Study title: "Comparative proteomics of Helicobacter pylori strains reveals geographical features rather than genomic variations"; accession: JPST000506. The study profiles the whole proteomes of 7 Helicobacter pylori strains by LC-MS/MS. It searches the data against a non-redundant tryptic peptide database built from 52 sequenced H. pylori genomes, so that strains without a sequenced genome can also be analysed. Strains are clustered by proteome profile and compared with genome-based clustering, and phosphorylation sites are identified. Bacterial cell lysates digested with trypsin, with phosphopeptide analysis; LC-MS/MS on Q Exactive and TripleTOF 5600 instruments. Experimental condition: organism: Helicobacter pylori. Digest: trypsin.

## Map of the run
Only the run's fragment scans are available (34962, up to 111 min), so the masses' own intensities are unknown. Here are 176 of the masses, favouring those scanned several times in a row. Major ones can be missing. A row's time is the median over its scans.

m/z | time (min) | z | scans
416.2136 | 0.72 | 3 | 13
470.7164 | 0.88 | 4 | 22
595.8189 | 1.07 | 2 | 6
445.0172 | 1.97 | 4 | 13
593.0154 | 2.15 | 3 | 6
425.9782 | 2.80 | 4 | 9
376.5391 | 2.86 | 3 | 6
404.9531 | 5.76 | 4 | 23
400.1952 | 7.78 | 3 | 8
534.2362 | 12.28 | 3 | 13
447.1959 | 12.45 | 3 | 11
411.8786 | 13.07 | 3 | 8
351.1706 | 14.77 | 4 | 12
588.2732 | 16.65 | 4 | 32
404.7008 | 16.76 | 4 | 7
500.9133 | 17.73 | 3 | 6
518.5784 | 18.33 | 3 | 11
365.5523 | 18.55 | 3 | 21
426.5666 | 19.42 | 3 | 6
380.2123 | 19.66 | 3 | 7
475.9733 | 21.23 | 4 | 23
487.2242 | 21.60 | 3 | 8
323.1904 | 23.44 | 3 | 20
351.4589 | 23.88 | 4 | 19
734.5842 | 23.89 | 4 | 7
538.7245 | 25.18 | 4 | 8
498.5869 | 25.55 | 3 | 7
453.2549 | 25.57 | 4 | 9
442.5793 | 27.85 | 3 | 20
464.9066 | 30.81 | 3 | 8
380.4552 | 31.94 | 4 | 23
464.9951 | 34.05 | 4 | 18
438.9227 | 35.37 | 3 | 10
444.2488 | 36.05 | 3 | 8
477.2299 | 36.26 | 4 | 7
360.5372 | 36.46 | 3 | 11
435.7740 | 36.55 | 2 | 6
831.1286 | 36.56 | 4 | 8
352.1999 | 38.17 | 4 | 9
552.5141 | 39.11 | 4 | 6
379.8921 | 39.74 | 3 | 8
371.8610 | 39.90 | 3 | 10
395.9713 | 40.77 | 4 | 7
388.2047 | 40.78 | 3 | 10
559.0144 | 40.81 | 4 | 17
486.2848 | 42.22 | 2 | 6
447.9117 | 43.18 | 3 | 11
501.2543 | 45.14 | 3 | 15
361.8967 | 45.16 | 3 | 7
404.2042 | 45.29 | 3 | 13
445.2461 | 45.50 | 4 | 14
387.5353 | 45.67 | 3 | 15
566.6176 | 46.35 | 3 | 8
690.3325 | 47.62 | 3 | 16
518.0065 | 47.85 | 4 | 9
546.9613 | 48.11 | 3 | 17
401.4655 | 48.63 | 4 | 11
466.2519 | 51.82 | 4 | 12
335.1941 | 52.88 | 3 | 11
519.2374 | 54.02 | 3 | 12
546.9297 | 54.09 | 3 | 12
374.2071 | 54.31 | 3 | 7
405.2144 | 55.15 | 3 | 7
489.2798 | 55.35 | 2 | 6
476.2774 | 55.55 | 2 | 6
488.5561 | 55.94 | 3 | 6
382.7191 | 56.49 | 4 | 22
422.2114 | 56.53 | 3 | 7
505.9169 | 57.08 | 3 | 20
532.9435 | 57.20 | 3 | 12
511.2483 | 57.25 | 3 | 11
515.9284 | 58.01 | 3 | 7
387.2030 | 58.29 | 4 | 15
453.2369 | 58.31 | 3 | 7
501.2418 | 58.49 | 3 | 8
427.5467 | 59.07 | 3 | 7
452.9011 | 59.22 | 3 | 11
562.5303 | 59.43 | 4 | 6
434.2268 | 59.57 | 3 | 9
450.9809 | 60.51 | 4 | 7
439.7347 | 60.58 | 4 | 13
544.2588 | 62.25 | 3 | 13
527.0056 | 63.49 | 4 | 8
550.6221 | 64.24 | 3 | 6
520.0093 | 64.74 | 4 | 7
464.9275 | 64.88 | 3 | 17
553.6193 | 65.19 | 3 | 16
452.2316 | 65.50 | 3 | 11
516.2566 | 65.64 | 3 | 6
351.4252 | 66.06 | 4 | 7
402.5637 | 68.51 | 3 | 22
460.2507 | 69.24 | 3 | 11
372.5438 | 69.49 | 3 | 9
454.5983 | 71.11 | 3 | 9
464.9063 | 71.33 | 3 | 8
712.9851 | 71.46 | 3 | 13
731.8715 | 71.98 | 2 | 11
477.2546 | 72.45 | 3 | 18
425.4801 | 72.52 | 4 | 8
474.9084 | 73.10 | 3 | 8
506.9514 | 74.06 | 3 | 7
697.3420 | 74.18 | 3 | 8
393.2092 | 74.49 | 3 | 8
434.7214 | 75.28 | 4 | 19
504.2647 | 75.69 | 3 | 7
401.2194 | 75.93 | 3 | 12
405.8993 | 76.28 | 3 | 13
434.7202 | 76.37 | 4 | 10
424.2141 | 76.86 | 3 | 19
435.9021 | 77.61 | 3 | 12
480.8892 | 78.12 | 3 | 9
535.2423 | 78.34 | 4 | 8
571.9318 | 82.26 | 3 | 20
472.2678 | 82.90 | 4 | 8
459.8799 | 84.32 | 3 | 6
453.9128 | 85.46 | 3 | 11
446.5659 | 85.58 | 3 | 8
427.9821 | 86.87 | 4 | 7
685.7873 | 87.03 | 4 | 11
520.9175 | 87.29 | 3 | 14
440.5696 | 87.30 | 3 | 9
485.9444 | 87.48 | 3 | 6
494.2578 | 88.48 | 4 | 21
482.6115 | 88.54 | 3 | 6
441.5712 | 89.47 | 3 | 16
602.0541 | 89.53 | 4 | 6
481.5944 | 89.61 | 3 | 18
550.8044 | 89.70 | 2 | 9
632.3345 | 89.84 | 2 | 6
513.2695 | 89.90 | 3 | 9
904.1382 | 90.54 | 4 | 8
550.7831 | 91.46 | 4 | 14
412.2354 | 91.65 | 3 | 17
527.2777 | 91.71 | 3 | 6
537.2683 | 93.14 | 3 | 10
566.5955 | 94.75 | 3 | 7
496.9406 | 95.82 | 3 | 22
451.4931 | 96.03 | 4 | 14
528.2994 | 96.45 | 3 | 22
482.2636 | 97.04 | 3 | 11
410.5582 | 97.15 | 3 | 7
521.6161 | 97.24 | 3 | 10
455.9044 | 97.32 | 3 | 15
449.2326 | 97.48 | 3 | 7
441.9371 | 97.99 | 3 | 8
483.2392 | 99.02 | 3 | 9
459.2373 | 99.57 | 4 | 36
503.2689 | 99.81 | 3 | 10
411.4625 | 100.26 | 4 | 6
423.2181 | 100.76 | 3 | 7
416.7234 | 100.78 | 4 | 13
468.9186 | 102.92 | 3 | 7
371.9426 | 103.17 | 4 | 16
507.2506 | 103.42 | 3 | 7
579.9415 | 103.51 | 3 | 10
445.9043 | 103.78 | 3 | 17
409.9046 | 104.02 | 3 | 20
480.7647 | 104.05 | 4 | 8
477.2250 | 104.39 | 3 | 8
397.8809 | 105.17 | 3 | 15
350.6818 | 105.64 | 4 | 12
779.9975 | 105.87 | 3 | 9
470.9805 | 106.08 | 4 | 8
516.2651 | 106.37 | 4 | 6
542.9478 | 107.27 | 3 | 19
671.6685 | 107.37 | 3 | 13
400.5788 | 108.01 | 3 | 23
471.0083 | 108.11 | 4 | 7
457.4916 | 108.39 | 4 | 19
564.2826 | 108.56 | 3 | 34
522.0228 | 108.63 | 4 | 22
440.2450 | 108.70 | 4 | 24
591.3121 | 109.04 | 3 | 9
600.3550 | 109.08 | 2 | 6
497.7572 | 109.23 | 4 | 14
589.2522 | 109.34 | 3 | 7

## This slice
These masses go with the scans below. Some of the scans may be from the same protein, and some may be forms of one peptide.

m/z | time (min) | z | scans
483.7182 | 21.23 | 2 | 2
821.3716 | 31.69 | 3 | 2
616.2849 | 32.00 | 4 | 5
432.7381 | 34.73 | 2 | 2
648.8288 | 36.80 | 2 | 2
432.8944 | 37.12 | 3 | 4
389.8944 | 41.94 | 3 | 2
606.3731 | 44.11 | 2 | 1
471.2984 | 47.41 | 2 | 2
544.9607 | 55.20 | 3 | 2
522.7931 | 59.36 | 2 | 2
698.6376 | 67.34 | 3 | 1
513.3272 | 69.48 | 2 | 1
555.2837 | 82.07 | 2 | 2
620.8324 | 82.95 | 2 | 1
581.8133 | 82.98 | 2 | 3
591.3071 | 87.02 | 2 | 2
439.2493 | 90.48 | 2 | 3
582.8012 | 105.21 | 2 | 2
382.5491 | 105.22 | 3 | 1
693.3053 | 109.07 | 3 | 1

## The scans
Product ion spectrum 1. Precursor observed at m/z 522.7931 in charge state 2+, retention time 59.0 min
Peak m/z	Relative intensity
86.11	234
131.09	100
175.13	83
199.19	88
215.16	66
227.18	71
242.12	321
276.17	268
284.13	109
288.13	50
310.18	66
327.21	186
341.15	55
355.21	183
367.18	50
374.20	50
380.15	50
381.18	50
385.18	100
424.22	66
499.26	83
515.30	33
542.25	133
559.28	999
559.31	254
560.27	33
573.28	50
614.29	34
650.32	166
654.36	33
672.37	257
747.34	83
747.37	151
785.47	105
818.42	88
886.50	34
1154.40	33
Shortlist:
1) SATLIPGETR (90%)
Source protein: a variant or close relative of Endolytic murein transglycosylase (mltG, A0ABD7CCF3)
Assigned peaks: {"276.17": "y2", "542.25": "y5-NH3", "559.28": "y5", "654.36": "y6-H2O", "672.37": "y6", "886.50": "y8"}

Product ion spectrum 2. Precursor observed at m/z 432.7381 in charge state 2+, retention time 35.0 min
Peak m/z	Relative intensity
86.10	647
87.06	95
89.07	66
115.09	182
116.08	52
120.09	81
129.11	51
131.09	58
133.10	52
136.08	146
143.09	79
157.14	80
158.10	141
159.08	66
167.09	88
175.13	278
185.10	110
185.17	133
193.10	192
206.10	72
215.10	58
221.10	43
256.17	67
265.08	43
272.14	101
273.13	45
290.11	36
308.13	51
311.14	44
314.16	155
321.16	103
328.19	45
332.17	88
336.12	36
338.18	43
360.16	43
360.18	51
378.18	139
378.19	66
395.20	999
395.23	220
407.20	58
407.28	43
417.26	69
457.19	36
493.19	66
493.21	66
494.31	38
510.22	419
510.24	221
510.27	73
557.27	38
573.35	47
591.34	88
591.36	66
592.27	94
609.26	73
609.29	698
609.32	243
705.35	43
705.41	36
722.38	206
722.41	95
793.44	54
Shortlist:
1) AAIVDGYR (99%)
Source protein: Lipoprotein (DD776_04525, A0A2A6Z654)
Assigned peaks: {"256.17": "b3", "321.16": "y2-NH3", "338.18": "y2", "378.18": "y3-NH3", "395.20": "y3", "493.21": "y4-NH3", "510.22": "y4", "592.27": "y5-NH3", "609.29": "y5", "705.35": "y6-NH3", "722.38": "y6"}

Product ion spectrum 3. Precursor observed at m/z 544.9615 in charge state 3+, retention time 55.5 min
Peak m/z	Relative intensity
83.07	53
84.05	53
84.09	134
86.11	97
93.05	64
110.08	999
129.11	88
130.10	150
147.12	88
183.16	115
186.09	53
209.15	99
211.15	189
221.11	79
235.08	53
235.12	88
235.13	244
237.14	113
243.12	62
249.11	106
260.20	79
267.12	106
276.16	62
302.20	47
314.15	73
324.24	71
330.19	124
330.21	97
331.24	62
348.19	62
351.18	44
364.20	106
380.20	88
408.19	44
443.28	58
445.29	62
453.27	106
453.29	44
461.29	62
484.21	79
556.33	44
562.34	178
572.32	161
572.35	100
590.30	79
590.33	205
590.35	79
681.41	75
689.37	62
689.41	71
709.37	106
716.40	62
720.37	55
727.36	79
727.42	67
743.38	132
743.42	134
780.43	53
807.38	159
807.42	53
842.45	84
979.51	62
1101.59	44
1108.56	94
Shortlist:
1) HPLLEHVSM[Oxidation]QNALK (99%)
Source protein: Polyamine aminopropyltransferase (speE, O25503)
Assigned peaks: {"235.12": "b2", "260.20": "y2", "330.19": "b3-H2O", "364.20": "b6^2+", "443.28": "b4-H2O", "445.29": "y4", "461.29": "b4", "562.34": "a5", "572.32": "b5-H2O", "590.33": "b5", "709.37": "b6-H2O", "720.37": "y6", "807.42": "y7"}

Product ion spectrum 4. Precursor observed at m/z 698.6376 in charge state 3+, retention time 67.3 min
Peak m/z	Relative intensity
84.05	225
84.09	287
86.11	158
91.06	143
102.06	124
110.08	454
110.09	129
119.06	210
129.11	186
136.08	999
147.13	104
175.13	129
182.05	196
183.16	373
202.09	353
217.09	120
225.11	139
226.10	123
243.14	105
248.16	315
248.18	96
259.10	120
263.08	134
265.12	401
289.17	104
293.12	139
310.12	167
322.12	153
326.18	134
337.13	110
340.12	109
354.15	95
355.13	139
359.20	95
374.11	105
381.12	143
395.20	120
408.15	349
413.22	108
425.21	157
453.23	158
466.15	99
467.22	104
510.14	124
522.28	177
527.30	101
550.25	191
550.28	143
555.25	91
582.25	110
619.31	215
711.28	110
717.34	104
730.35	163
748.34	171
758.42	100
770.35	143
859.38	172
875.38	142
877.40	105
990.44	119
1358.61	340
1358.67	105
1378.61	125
Shortlist:
1) YEDM[Oxidation]PIDSHLEENQETK (90%)
Source protein: Replicative DNA helicase (A0A6F8EFF1)
Assigned peaks: {"248.16": "y2", "265.12": "a2", "408.15": "b3", "619.31": "y5", "730.35": "y6-H2O", "748.34": "y6", "770.35": "y13^2+", "859.38": "y7-H2O", "877.40": "y7"}

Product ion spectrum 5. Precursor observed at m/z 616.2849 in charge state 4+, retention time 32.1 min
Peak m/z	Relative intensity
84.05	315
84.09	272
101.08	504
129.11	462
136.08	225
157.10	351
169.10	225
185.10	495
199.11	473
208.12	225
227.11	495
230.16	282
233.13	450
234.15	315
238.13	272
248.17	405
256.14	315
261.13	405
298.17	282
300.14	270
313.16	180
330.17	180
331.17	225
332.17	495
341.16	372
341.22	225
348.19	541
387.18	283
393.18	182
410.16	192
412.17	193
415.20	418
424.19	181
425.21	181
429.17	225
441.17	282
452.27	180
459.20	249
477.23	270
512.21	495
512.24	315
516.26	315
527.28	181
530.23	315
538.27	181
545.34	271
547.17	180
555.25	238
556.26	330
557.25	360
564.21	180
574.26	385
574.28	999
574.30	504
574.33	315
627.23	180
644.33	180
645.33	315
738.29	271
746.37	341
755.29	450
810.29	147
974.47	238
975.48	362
Shortlist:
1) ETNNANEAQPSPYATQTAPENSK (90%)
Source protein: Cag pathogenicity island protein 3 (cag3, A0A2Z5VB77)
Assigned peaks: {"348.19": "y3", "441.17": "b4-H2O", "477.23": "y4", "512.21": "b5-H2O", "530.23": "b5", "557.25": "y5-NH3", "574.28": "y5", "627.23": "b6-NH3", "645.33": "y6", "746.37": "y7", "755.29": "b7-H2O", "975.48": "y9"}

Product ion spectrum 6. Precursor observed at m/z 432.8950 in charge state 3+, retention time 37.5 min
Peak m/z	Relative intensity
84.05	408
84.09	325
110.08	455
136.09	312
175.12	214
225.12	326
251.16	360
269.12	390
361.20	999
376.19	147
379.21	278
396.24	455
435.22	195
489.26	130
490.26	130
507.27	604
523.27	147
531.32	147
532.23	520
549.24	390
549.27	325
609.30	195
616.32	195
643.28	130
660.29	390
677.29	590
Shortlist:
1) HLQQLQNMER (95%)
Source protein: Replicative DNA helicase (A0A6F8EFF1)
Assigned peaks: {"175.12": "y1", "361.20": "b3-H2O", "379.21": "b3", "489.26": "b4-H2O", "507.27": "b4", "532.23": "y4-NH3", "549.24": "y4", "677.29": "y5"}

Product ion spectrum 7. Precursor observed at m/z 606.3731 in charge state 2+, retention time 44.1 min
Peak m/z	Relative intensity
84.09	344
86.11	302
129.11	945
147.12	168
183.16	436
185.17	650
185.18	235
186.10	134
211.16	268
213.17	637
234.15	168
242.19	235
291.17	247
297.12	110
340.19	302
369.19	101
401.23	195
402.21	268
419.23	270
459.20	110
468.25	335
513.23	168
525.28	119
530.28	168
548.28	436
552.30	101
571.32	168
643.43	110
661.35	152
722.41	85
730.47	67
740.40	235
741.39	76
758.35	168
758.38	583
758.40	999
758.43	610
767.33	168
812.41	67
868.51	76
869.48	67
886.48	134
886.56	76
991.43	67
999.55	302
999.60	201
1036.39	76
Shortlist:
1) VLLKPIEQGSK (99%)
Source protein: NADH dehydrogenase subunit M (nuoM, A0A377RYN9)
Assigned peaks: {"234.15": "y2", "291.17": "y3", "419.23": "y4", "661.35": "y6", "740.40": "y7-H2O", "741.39": "y7-NH3", "758.40": "y7", "869.48": "y8-NH3"}

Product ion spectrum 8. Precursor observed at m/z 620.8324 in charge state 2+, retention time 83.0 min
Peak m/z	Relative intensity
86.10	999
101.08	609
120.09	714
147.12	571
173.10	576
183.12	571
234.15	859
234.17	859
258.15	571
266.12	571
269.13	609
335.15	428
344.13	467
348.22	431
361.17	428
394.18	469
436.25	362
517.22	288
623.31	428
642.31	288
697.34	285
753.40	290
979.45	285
Shortlist: unassigned

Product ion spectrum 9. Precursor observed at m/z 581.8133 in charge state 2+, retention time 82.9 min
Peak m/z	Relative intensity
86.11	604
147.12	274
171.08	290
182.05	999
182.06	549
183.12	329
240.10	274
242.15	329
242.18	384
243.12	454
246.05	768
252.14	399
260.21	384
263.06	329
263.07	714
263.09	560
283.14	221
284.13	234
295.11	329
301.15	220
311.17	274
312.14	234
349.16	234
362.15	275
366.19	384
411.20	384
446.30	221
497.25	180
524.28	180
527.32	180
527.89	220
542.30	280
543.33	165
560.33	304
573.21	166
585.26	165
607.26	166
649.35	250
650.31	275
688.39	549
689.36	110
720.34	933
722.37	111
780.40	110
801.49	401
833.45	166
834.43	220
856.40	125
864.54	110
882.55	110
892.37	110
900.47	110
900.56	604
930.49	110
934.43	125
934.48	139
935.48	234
Shortlist:
1) DM[Oxidation]VLQNSVIK (99%)
Source protein: Lipoprotein (DD776_04525, A0A2A6Z654)
Assigned peaks: {"263.07": "b2", "362.15": "b3", "446.30": "y4", "543.33": "y5-NH3", "560.33": "y5", "585.26": "b5-H2O", "688.39": "y6", "801.49": "y7", "882.55": "y8-H2O", "900.56": "y8"}

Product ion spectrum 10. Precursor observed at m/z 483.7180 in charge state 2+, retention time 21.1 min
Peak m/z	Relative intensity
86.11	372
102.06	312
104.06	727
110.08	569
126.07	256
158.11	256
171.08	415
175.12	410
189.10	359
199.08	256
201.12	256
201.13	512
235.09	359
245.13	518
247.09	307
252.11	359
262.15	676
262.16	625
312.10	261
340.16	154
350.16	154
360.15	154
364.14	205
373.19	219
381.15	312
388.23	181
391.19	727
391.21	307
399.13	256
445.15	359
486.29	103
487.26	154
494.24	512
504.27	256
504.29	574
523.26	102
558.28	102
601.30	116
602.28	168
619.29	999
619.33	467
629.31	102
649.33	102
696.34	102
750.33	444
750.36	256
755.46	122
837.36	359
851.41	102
Shortlist:
1) ESMDLESR (95%)
Source protein: Alanine dehydrogenase 1 (F7209_05935, A0ABD6HVY5)
Assigned peaks: {"262.15": "y2", "373.19": "y3-H2O", "391.19": "y3", "487.26": "y4-NH3", "601.30": "y5-H2O", "602.28": "y5-NH3", "619.29": "y5", "837.36": "y7"}

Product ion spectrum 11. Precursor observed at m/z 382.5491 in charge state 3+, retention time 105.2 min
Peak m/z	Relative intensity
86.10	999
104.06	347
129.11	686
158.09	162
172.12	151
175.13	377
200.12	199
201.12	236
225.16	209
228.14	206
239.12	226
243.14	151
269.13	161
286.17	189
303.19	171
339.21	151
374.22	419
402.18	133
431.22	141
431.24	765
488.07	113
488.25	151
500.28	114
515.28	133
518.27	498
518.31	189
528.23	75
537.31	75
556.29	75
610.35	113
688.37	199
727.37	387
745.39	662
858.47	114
Shortlist:
1) GVMLGGLSGAQR (99%)
Source protein: Alanine dehydrogenase 1 (F7209_05935, A0ABD6HVY5)
Assigned peaks: {"158.09": "y1-NH3", "374.22": "y3", "431.24": "y4", "518.27": "y5", "610.35": "b7-H2O", "688.37": "y7", "727.37": "y8-H2O", "745.39": "y8", "858.47": "y9"}

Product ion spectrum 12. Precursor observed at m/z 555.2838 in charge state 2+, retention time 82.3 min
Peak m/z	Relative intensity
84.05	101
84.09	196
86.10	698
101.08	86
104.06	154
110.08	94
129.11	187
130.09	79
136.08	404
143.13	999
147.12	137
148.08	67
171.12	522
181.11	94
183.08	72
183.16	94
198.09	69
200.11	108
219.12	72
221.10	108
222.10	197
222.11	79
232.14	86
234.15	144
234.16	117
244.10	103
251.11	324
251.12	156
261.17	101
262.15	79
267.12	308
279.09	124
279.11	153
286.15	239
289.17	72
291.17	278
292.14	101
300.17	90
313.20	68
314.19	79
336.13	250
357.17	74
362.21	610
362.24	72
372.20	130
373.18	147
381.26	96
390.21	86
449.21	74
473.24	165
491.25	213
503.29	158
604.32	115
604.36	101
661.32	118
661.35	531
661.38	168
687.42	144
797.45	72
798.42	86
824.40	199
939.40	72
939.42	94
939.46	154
Shortlist:
1) GLDYGLEAGSK (90%)
Source protein: Arginine decarboxylase (AM496_03255, A0ABD4B6K2)
Assigned peaks: {"234.15": "y2", "286.15": "b3", "291.17": "y3", "362.21": "y4", "449.21": "b4", "473.24": "y5-H2O", "491.25": "y5", "604.32": "y6", "661.35": "y7", "824.40": "y8", "939.46": "y9"}

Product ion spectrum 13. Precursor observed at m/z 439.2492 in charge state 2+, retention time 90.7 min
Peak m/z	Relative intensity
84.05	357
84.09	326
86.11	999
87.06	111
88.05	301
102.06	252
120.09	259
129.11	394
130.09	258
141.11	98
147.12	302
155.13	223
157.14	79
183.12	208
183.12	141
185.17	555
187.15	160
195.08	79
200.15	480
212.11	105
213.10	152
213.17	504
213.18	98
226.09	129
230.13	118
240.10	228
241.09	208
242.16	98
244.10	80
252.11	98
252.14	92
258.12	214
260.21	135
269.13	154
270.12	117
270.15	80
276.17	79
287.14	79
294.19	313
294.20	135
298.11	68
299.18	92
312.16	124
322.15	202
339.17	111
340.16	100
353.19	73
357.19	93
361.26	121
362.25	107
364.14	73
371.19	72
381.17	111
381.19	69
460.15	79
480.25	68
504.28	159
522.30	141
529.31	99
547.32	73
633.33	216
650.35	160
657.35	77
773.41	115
Shortlist:
1) NLQEVFK (90%)
Source protein: Polyamine aminopropyltransferase (speE, O25503)
Assigned peaks: {"276.17": "y2-H2O", "294.19": "y2", "339.17": "b3-NH3", "504.28": "y4-H2O", "522.30": "y4", "633.33": "y5-NH3", "650.35": "y5"}

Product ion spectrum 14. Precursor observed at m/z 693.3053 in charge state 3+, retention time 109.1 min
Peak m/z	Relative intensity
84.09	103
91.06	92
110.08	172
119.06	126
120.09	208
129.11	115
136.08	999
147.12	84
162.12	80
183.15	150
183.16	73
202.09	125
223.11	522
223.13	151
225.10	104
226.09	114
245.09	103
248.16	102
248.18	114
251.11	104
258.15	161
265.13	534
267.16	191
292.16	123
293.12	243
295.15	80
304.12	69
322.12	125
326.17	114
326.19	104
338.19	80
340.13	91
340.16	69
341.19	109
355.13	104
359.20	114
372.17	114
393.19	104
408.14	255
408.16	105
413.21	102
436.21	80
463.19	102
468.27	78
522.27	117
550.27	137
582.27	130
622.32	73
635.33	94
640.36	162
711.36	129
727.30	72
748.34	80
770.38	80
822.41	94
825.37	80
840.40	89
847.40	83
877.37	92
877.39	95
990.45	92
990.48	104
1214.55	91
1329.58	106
Compared with scan 4, the neutral mass is about 16.00 Da lighter. The peaks in common include scan 4's b3, y2, y6 and y7.
Shortlist:
1) YEDMPIDSHLEENQETK (90%)
Source protein: Replicative DNA helicase (A0A6F8EFF1)
Assigned peaks: {"248.16": "y2", "293.12": "b2", "408.14": "b3", "748.34": "y6", "770.38": "y13^2+", "877.39": "y7", "990.48": "y8", "1214.55": "y10", "1329.58": "y11"}

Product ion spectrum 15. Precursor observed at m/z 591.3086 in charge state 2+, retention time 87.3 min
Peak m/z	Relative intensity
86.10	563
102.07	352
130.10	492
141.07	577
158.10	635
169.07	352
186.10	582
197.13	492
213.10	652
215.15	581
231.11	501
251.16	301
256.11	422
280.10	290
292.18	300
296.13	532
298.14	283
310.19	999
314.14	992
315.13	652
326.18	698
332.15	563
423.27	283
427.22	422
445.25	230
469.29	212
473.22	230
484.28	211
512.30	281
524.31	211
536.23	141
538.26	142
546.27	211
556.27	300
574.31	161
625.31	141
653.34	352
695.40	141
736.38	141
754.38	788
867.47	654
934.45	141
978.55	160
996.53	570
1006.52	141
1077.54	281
Shortlist:
1) NAEITETIYK (99%)
Source protein: Lipoprotein (DD776_04525, A0A2A6Z654)
Assigned peaks: {"315.13": "b3", "524.31": "y4", "653.34": "y5", "736.38": "y6-H2O", "754.38": "y6", "867.47": "y7", "996.53": "y8"}

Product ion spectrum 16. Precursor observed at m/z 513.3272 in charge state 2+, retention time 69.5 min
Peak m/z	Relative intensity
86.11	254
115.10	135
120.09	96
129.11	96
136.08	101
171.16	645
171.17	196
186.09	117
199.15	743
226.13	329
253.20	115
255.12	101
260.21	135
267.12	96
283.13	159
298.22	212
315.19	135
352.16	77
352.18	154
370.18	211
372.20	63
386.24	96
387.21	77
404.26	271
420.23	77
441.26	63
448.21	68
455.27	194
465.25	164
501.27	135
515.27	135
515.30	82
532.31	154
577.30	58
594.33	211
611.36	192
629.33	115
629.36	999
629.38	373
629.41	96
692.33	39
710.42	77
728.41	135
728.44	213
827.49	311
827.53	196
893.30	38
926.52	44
Shortlist:
1) VVVVPQGSLK (90%)
Source protein: Endolytic murein transglycosylase (mltG, A0ABD7CCF3)
Assigned peaks: {"386.24": "y4-H2O", "455.27": "y9-NH3^2+", "532.31": "y5", "611.36": "y6-H2O", "629.36": "y6", "710.42": "y7-H2O", "728.44": "y7", "827.49": "y8"}

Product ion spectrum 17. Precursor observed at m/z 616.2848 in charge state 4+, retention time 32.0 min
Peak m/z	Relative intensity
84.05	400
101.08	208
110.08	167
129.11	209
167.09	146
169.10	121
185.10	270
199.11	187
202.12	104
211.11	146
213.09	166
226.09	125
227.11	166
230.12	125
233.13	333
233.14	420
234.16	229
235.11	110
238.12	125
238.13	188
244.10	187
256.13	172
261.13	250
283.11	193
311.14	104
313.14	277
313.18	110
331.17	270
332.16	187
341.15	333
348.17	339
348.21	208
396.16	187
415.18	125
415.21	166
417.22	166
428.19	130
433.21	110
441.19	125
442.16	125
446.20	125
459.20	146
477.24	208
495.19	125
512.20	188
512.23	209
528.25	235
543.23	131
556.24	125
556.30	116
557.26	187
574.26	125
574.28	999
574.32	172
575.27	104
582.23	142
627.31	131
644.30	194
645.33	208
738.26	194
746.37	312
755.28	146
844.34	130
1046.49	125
Same precursor as scan 5 and at about the same time. Recurring here: that scan's y4, y5, y6 and y7.
Shortlist:
1) ETNNANEAQPSPYATQTAPENSK (90%)
Source protein: Cag pathogenicity island protein 3 (cag3, A0A2Z5VB77)
Assigned peaks: {"332.16": "int PYA", "433.21": "int PYAT", "442.16": "b4-NH3", "477.24": "y4", "557.26": "y5-NH3", "574.28": "y5", "627.31": "y6-H2O", "645.33": "y6", "746.37": "y7", "755.28": "b7-H2O", "844.34": "b8", "1046.49": "y10"}

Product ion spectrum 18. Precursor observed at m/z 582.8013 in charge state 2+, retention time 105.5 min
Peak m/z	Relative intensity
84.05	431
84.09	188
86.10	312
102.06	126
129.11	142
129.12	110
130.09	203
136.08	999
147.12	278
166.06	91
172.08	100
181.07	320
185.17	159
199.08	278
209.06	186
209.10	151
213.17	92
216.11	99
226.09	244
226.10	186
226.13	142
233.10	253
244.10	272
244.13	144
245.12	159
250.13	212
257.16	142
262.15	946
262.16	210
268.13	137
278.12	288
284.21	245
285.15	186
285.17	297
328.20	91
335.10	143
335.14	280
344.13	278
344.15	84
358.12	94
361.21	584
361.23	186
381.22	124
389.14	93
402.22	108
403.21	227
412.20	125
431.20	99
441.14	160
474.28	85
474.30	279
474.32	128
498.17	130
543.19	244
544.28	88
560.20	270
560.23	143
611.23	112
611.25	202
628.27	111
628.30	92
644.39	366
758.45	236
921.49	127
Shortlist:
1) ENYNGLLVDK (99%)
Source protein: Cag pathogenicity island protein 3 (cag3, A0A2Z5VB77)
Assigned peaks: {"226.09": "b2-H2O", "244.13": "y2-H2O", "262.15": "y2", "361.21": "y3", "389.14": "b3-H2O", "474.30": "y4", "560.20": "b5-H2O", "644.39": "y6", "758.45": "y7"}

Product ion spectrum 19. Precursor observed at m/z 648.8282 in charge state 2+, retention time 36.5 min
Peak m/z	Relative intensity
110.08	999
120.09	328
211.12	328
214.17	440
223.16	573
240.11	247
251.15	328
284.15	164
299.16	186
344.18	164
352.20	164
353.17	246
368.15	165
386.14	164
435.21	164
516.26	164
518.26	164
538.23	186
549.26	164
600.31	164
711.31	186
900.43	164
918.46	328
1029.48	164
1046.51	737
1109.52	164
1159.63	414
Shortlist:
1) HLQQLQNMER (90%)
Source protein: Replicative DNA helicase (A0A6F8EFF1)
Assigned peaks: {"251.15": "b2", "435.21": "y3", "900.43": "y7-H2O", "918.46": "y7", "1029.48": "y8-NH3", "1046.51": "y8"}

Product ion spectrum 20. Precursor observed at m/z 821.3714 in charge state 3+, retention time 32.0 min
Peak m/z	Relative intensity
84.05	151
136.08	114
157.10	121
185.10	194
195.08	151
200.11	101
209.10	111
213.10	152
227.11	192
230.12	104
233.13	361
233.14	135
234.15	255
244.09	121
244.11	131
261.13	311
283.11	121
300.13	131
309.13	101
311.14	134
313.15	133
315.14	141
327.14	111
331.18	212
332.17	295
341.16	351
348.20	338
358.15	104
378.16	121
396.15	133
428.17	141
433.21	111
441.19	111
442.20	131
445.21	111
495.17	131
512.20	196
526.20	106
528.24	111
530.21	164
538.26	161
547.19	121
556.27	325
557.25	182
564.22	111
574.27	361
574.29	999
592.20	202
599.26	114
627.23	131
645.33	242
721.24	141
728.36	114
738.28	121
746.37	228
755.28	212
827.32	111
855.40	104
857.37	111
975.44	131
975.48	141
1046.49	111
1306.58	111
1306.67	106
The same neutral mass as scan 17, in a different charge state and at about the same time. Shared peaks include that scan's y5, y7 and y10.
Shortlist:
1) ETNNANEAQPSPYATQTAPENSK (60%)
2) anything else (40%)
Source protein: Cag pathogenicity island protein 3 (cag3, A0A2Z5VB77), if the peptide is right
Assigned peaks: {"300.13": "int NNA", "313.15": "int QPS", "327.14": "b3-H2O", "433.21": "int PYAT", "445.21": "int PSPY", "512.20": "b5-H2O", "530.21": "b5", "556.27": "y5-H2O", "557.25": "y5-NH3", "574.29": "y5", "627.23": "b6-NH3", "728.36": "y7-H2O", "746.37": "y7", "755.28": "b7-H2O", "827.32": "b8-NH3", "975.48": "y9", "1046.49": "y10"}

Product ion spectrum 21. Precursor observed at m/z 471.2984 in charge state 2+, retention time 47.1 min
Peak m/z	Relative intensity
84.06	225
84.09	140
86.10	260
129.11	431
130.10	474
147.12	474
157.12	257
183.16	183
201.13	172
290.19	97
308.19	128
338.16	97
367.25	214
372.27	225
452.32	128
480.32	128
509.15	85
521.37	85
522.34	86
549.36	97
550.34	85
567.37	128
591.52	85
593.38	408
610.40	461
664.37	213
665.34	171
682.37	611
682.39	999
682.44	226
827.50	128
Shortlist:
1) RPILSDIK (90%)
Source protein: Replicative DNA helicase (A0A6F8EFF1)
Assigned peaks: {"367.25": "b3", "480.32": "b4", "550.34": "b5-NH3", "567.37": "b5", "664.37": "b6-H2O", "682.39": "b6"}

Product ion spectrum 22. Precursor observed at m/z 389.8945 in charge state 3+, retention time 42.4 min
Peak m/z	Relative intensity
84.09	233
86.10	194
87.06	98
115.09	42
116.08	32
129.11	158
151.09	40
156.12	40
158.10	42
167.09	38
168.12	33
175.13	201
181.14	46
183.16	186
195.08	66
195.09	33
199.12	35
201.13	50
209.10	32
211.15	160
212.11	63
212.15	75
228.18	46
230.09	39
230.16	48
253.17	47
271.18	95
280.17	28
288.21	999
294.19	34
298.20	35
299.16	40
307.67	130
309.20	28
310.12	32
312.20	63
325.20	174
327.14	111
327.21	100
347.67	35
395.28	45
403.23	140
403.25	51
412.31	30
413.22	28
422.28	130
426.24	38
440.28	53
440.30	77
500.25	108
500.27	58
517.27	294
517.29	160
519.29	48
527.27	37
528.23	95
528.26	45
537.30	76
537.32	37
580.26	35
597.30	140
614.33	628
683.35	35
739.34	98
Shortlist:
1) KTPLNPNDLR (50%)
2) KTPINPNDLR (40%)
Source protein: Cag pathogenicity island protein 3 (cag3, A0A2Z5VB77)
Assigned peaks (first sequence): {"309.20": "b3-H2O", "403.23": "y3", "422.28": "b4-H2O", "500.25": "y4-NH3", "517.27": "y4", "537.30": "b5-NH3", "597.30": "y5-NH3", "614.33": "y5"}

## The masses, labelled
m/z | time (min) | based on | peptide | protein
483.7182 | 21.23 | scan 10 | ESMDLESR | Alanine dehydrogenase 1 (A0ABD6HVY5)
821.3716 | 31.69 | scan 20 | ETNNANEAQPSPYATQTAPENSK (uncertain) | cag3, if the peptide is right
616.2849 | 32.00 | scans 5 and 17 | ETNNANEAQPSPYATQTAPENSK | cag3
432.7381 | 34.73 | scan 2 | AAIVDGYR | Lipoprotein (A0A2A6Z654)
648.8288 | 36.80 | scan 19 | HLQQLQNMER | Replicative DNA helicase (A0A6F8EFF1)
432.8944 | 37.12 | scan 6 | HLQQLQNMER | Replicative DNA helicase (A0A6F8EFF1)
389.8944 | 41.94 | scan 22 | KTPLNPNDLR (I or L uncertain) | cag3
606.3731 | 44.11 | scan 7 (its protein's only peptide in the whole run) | VLLKPIEQGSK | nuoM (rests on one peptide)
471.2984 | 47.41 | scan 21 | RPILSDIK | Replicative DNA helicase (A0A6F8EFF1)
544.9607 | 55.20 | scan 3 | HPLLEHVSM[Oxidation]QNALK | speE
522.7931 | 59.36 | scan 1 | SATLIPGETR | a variant or close relative of mltG
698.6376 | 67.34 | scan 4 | YEDM[Oxidation]PIDSHLEENQETK | Replicative DNA helicase (A0A6F8EFF1)
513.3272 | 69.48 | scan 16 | VVVVPQGSLK | mltG
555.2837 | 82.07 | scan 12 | GLDYGLEAGSK | Arginine decarboxylase (A0ABD4B6K2)
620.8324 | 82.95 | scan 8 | unassigned | -
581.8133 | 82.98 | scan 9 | DM[Oxidation]VLQNSVIK | Lipoprotein (A0A2A6Z654)
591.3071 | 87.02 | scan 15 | NAEITETIYK | Lipoprotein (A0A2A6Z654)
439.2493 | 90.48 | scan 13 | NLQEVFK | speE
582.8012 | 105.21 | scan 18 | ENYNGLLVDK | cag3
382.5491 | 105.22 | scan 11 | GVMLGGLSGAQR | Alanine dehydrogenase 1 (A0ABD6HVY5)
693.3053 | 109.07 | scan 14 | YEDMPIDSHLEENQETK | Replicative DNA helicase (A0A6F8EFF1)

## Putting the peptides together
- Scans 1 and 16: 2 peptides of Endolytic murein transglycosylase (mltG, A0ABD7CCF3) or of its close relatives.
- Scans 2, 9 and 15: 3 peptides of Lipoprotein (DD776_04525, A0A2A6Z654). These scans cover residues 122-129, 148-157 and 166-175 of its 201 residues.
- Scans 3 and 13: 2 peptides of Polyamine aminopropyltransferase (speE, O25503). These scans cover residues 173-186 and 251-257 of its 262 residues.
- Scans 4, 6, 14, 19 and 21: 3 peptides of Replicative DNA helicase (A0A6F8EFF1). These scans cover residues 6-15, 366-373 and 464-480 of its 488 residues.
- Scans 5, 17, 18 and 22: 3 peptides of Cag pathogenicity island protein 3 (cag3, A0A2Z5VB77). These scans cover residues 260-282, 371-380 and 401-410 of its 481 residues. Scan 20 may belong here too.
- Scans 10 and 11: 2 peptides of Alanine dehydrogenase 1 (F7209_05935, A0ABD6HVY5). These scans cover residues 8-15 and 160-171 of its 380 residues.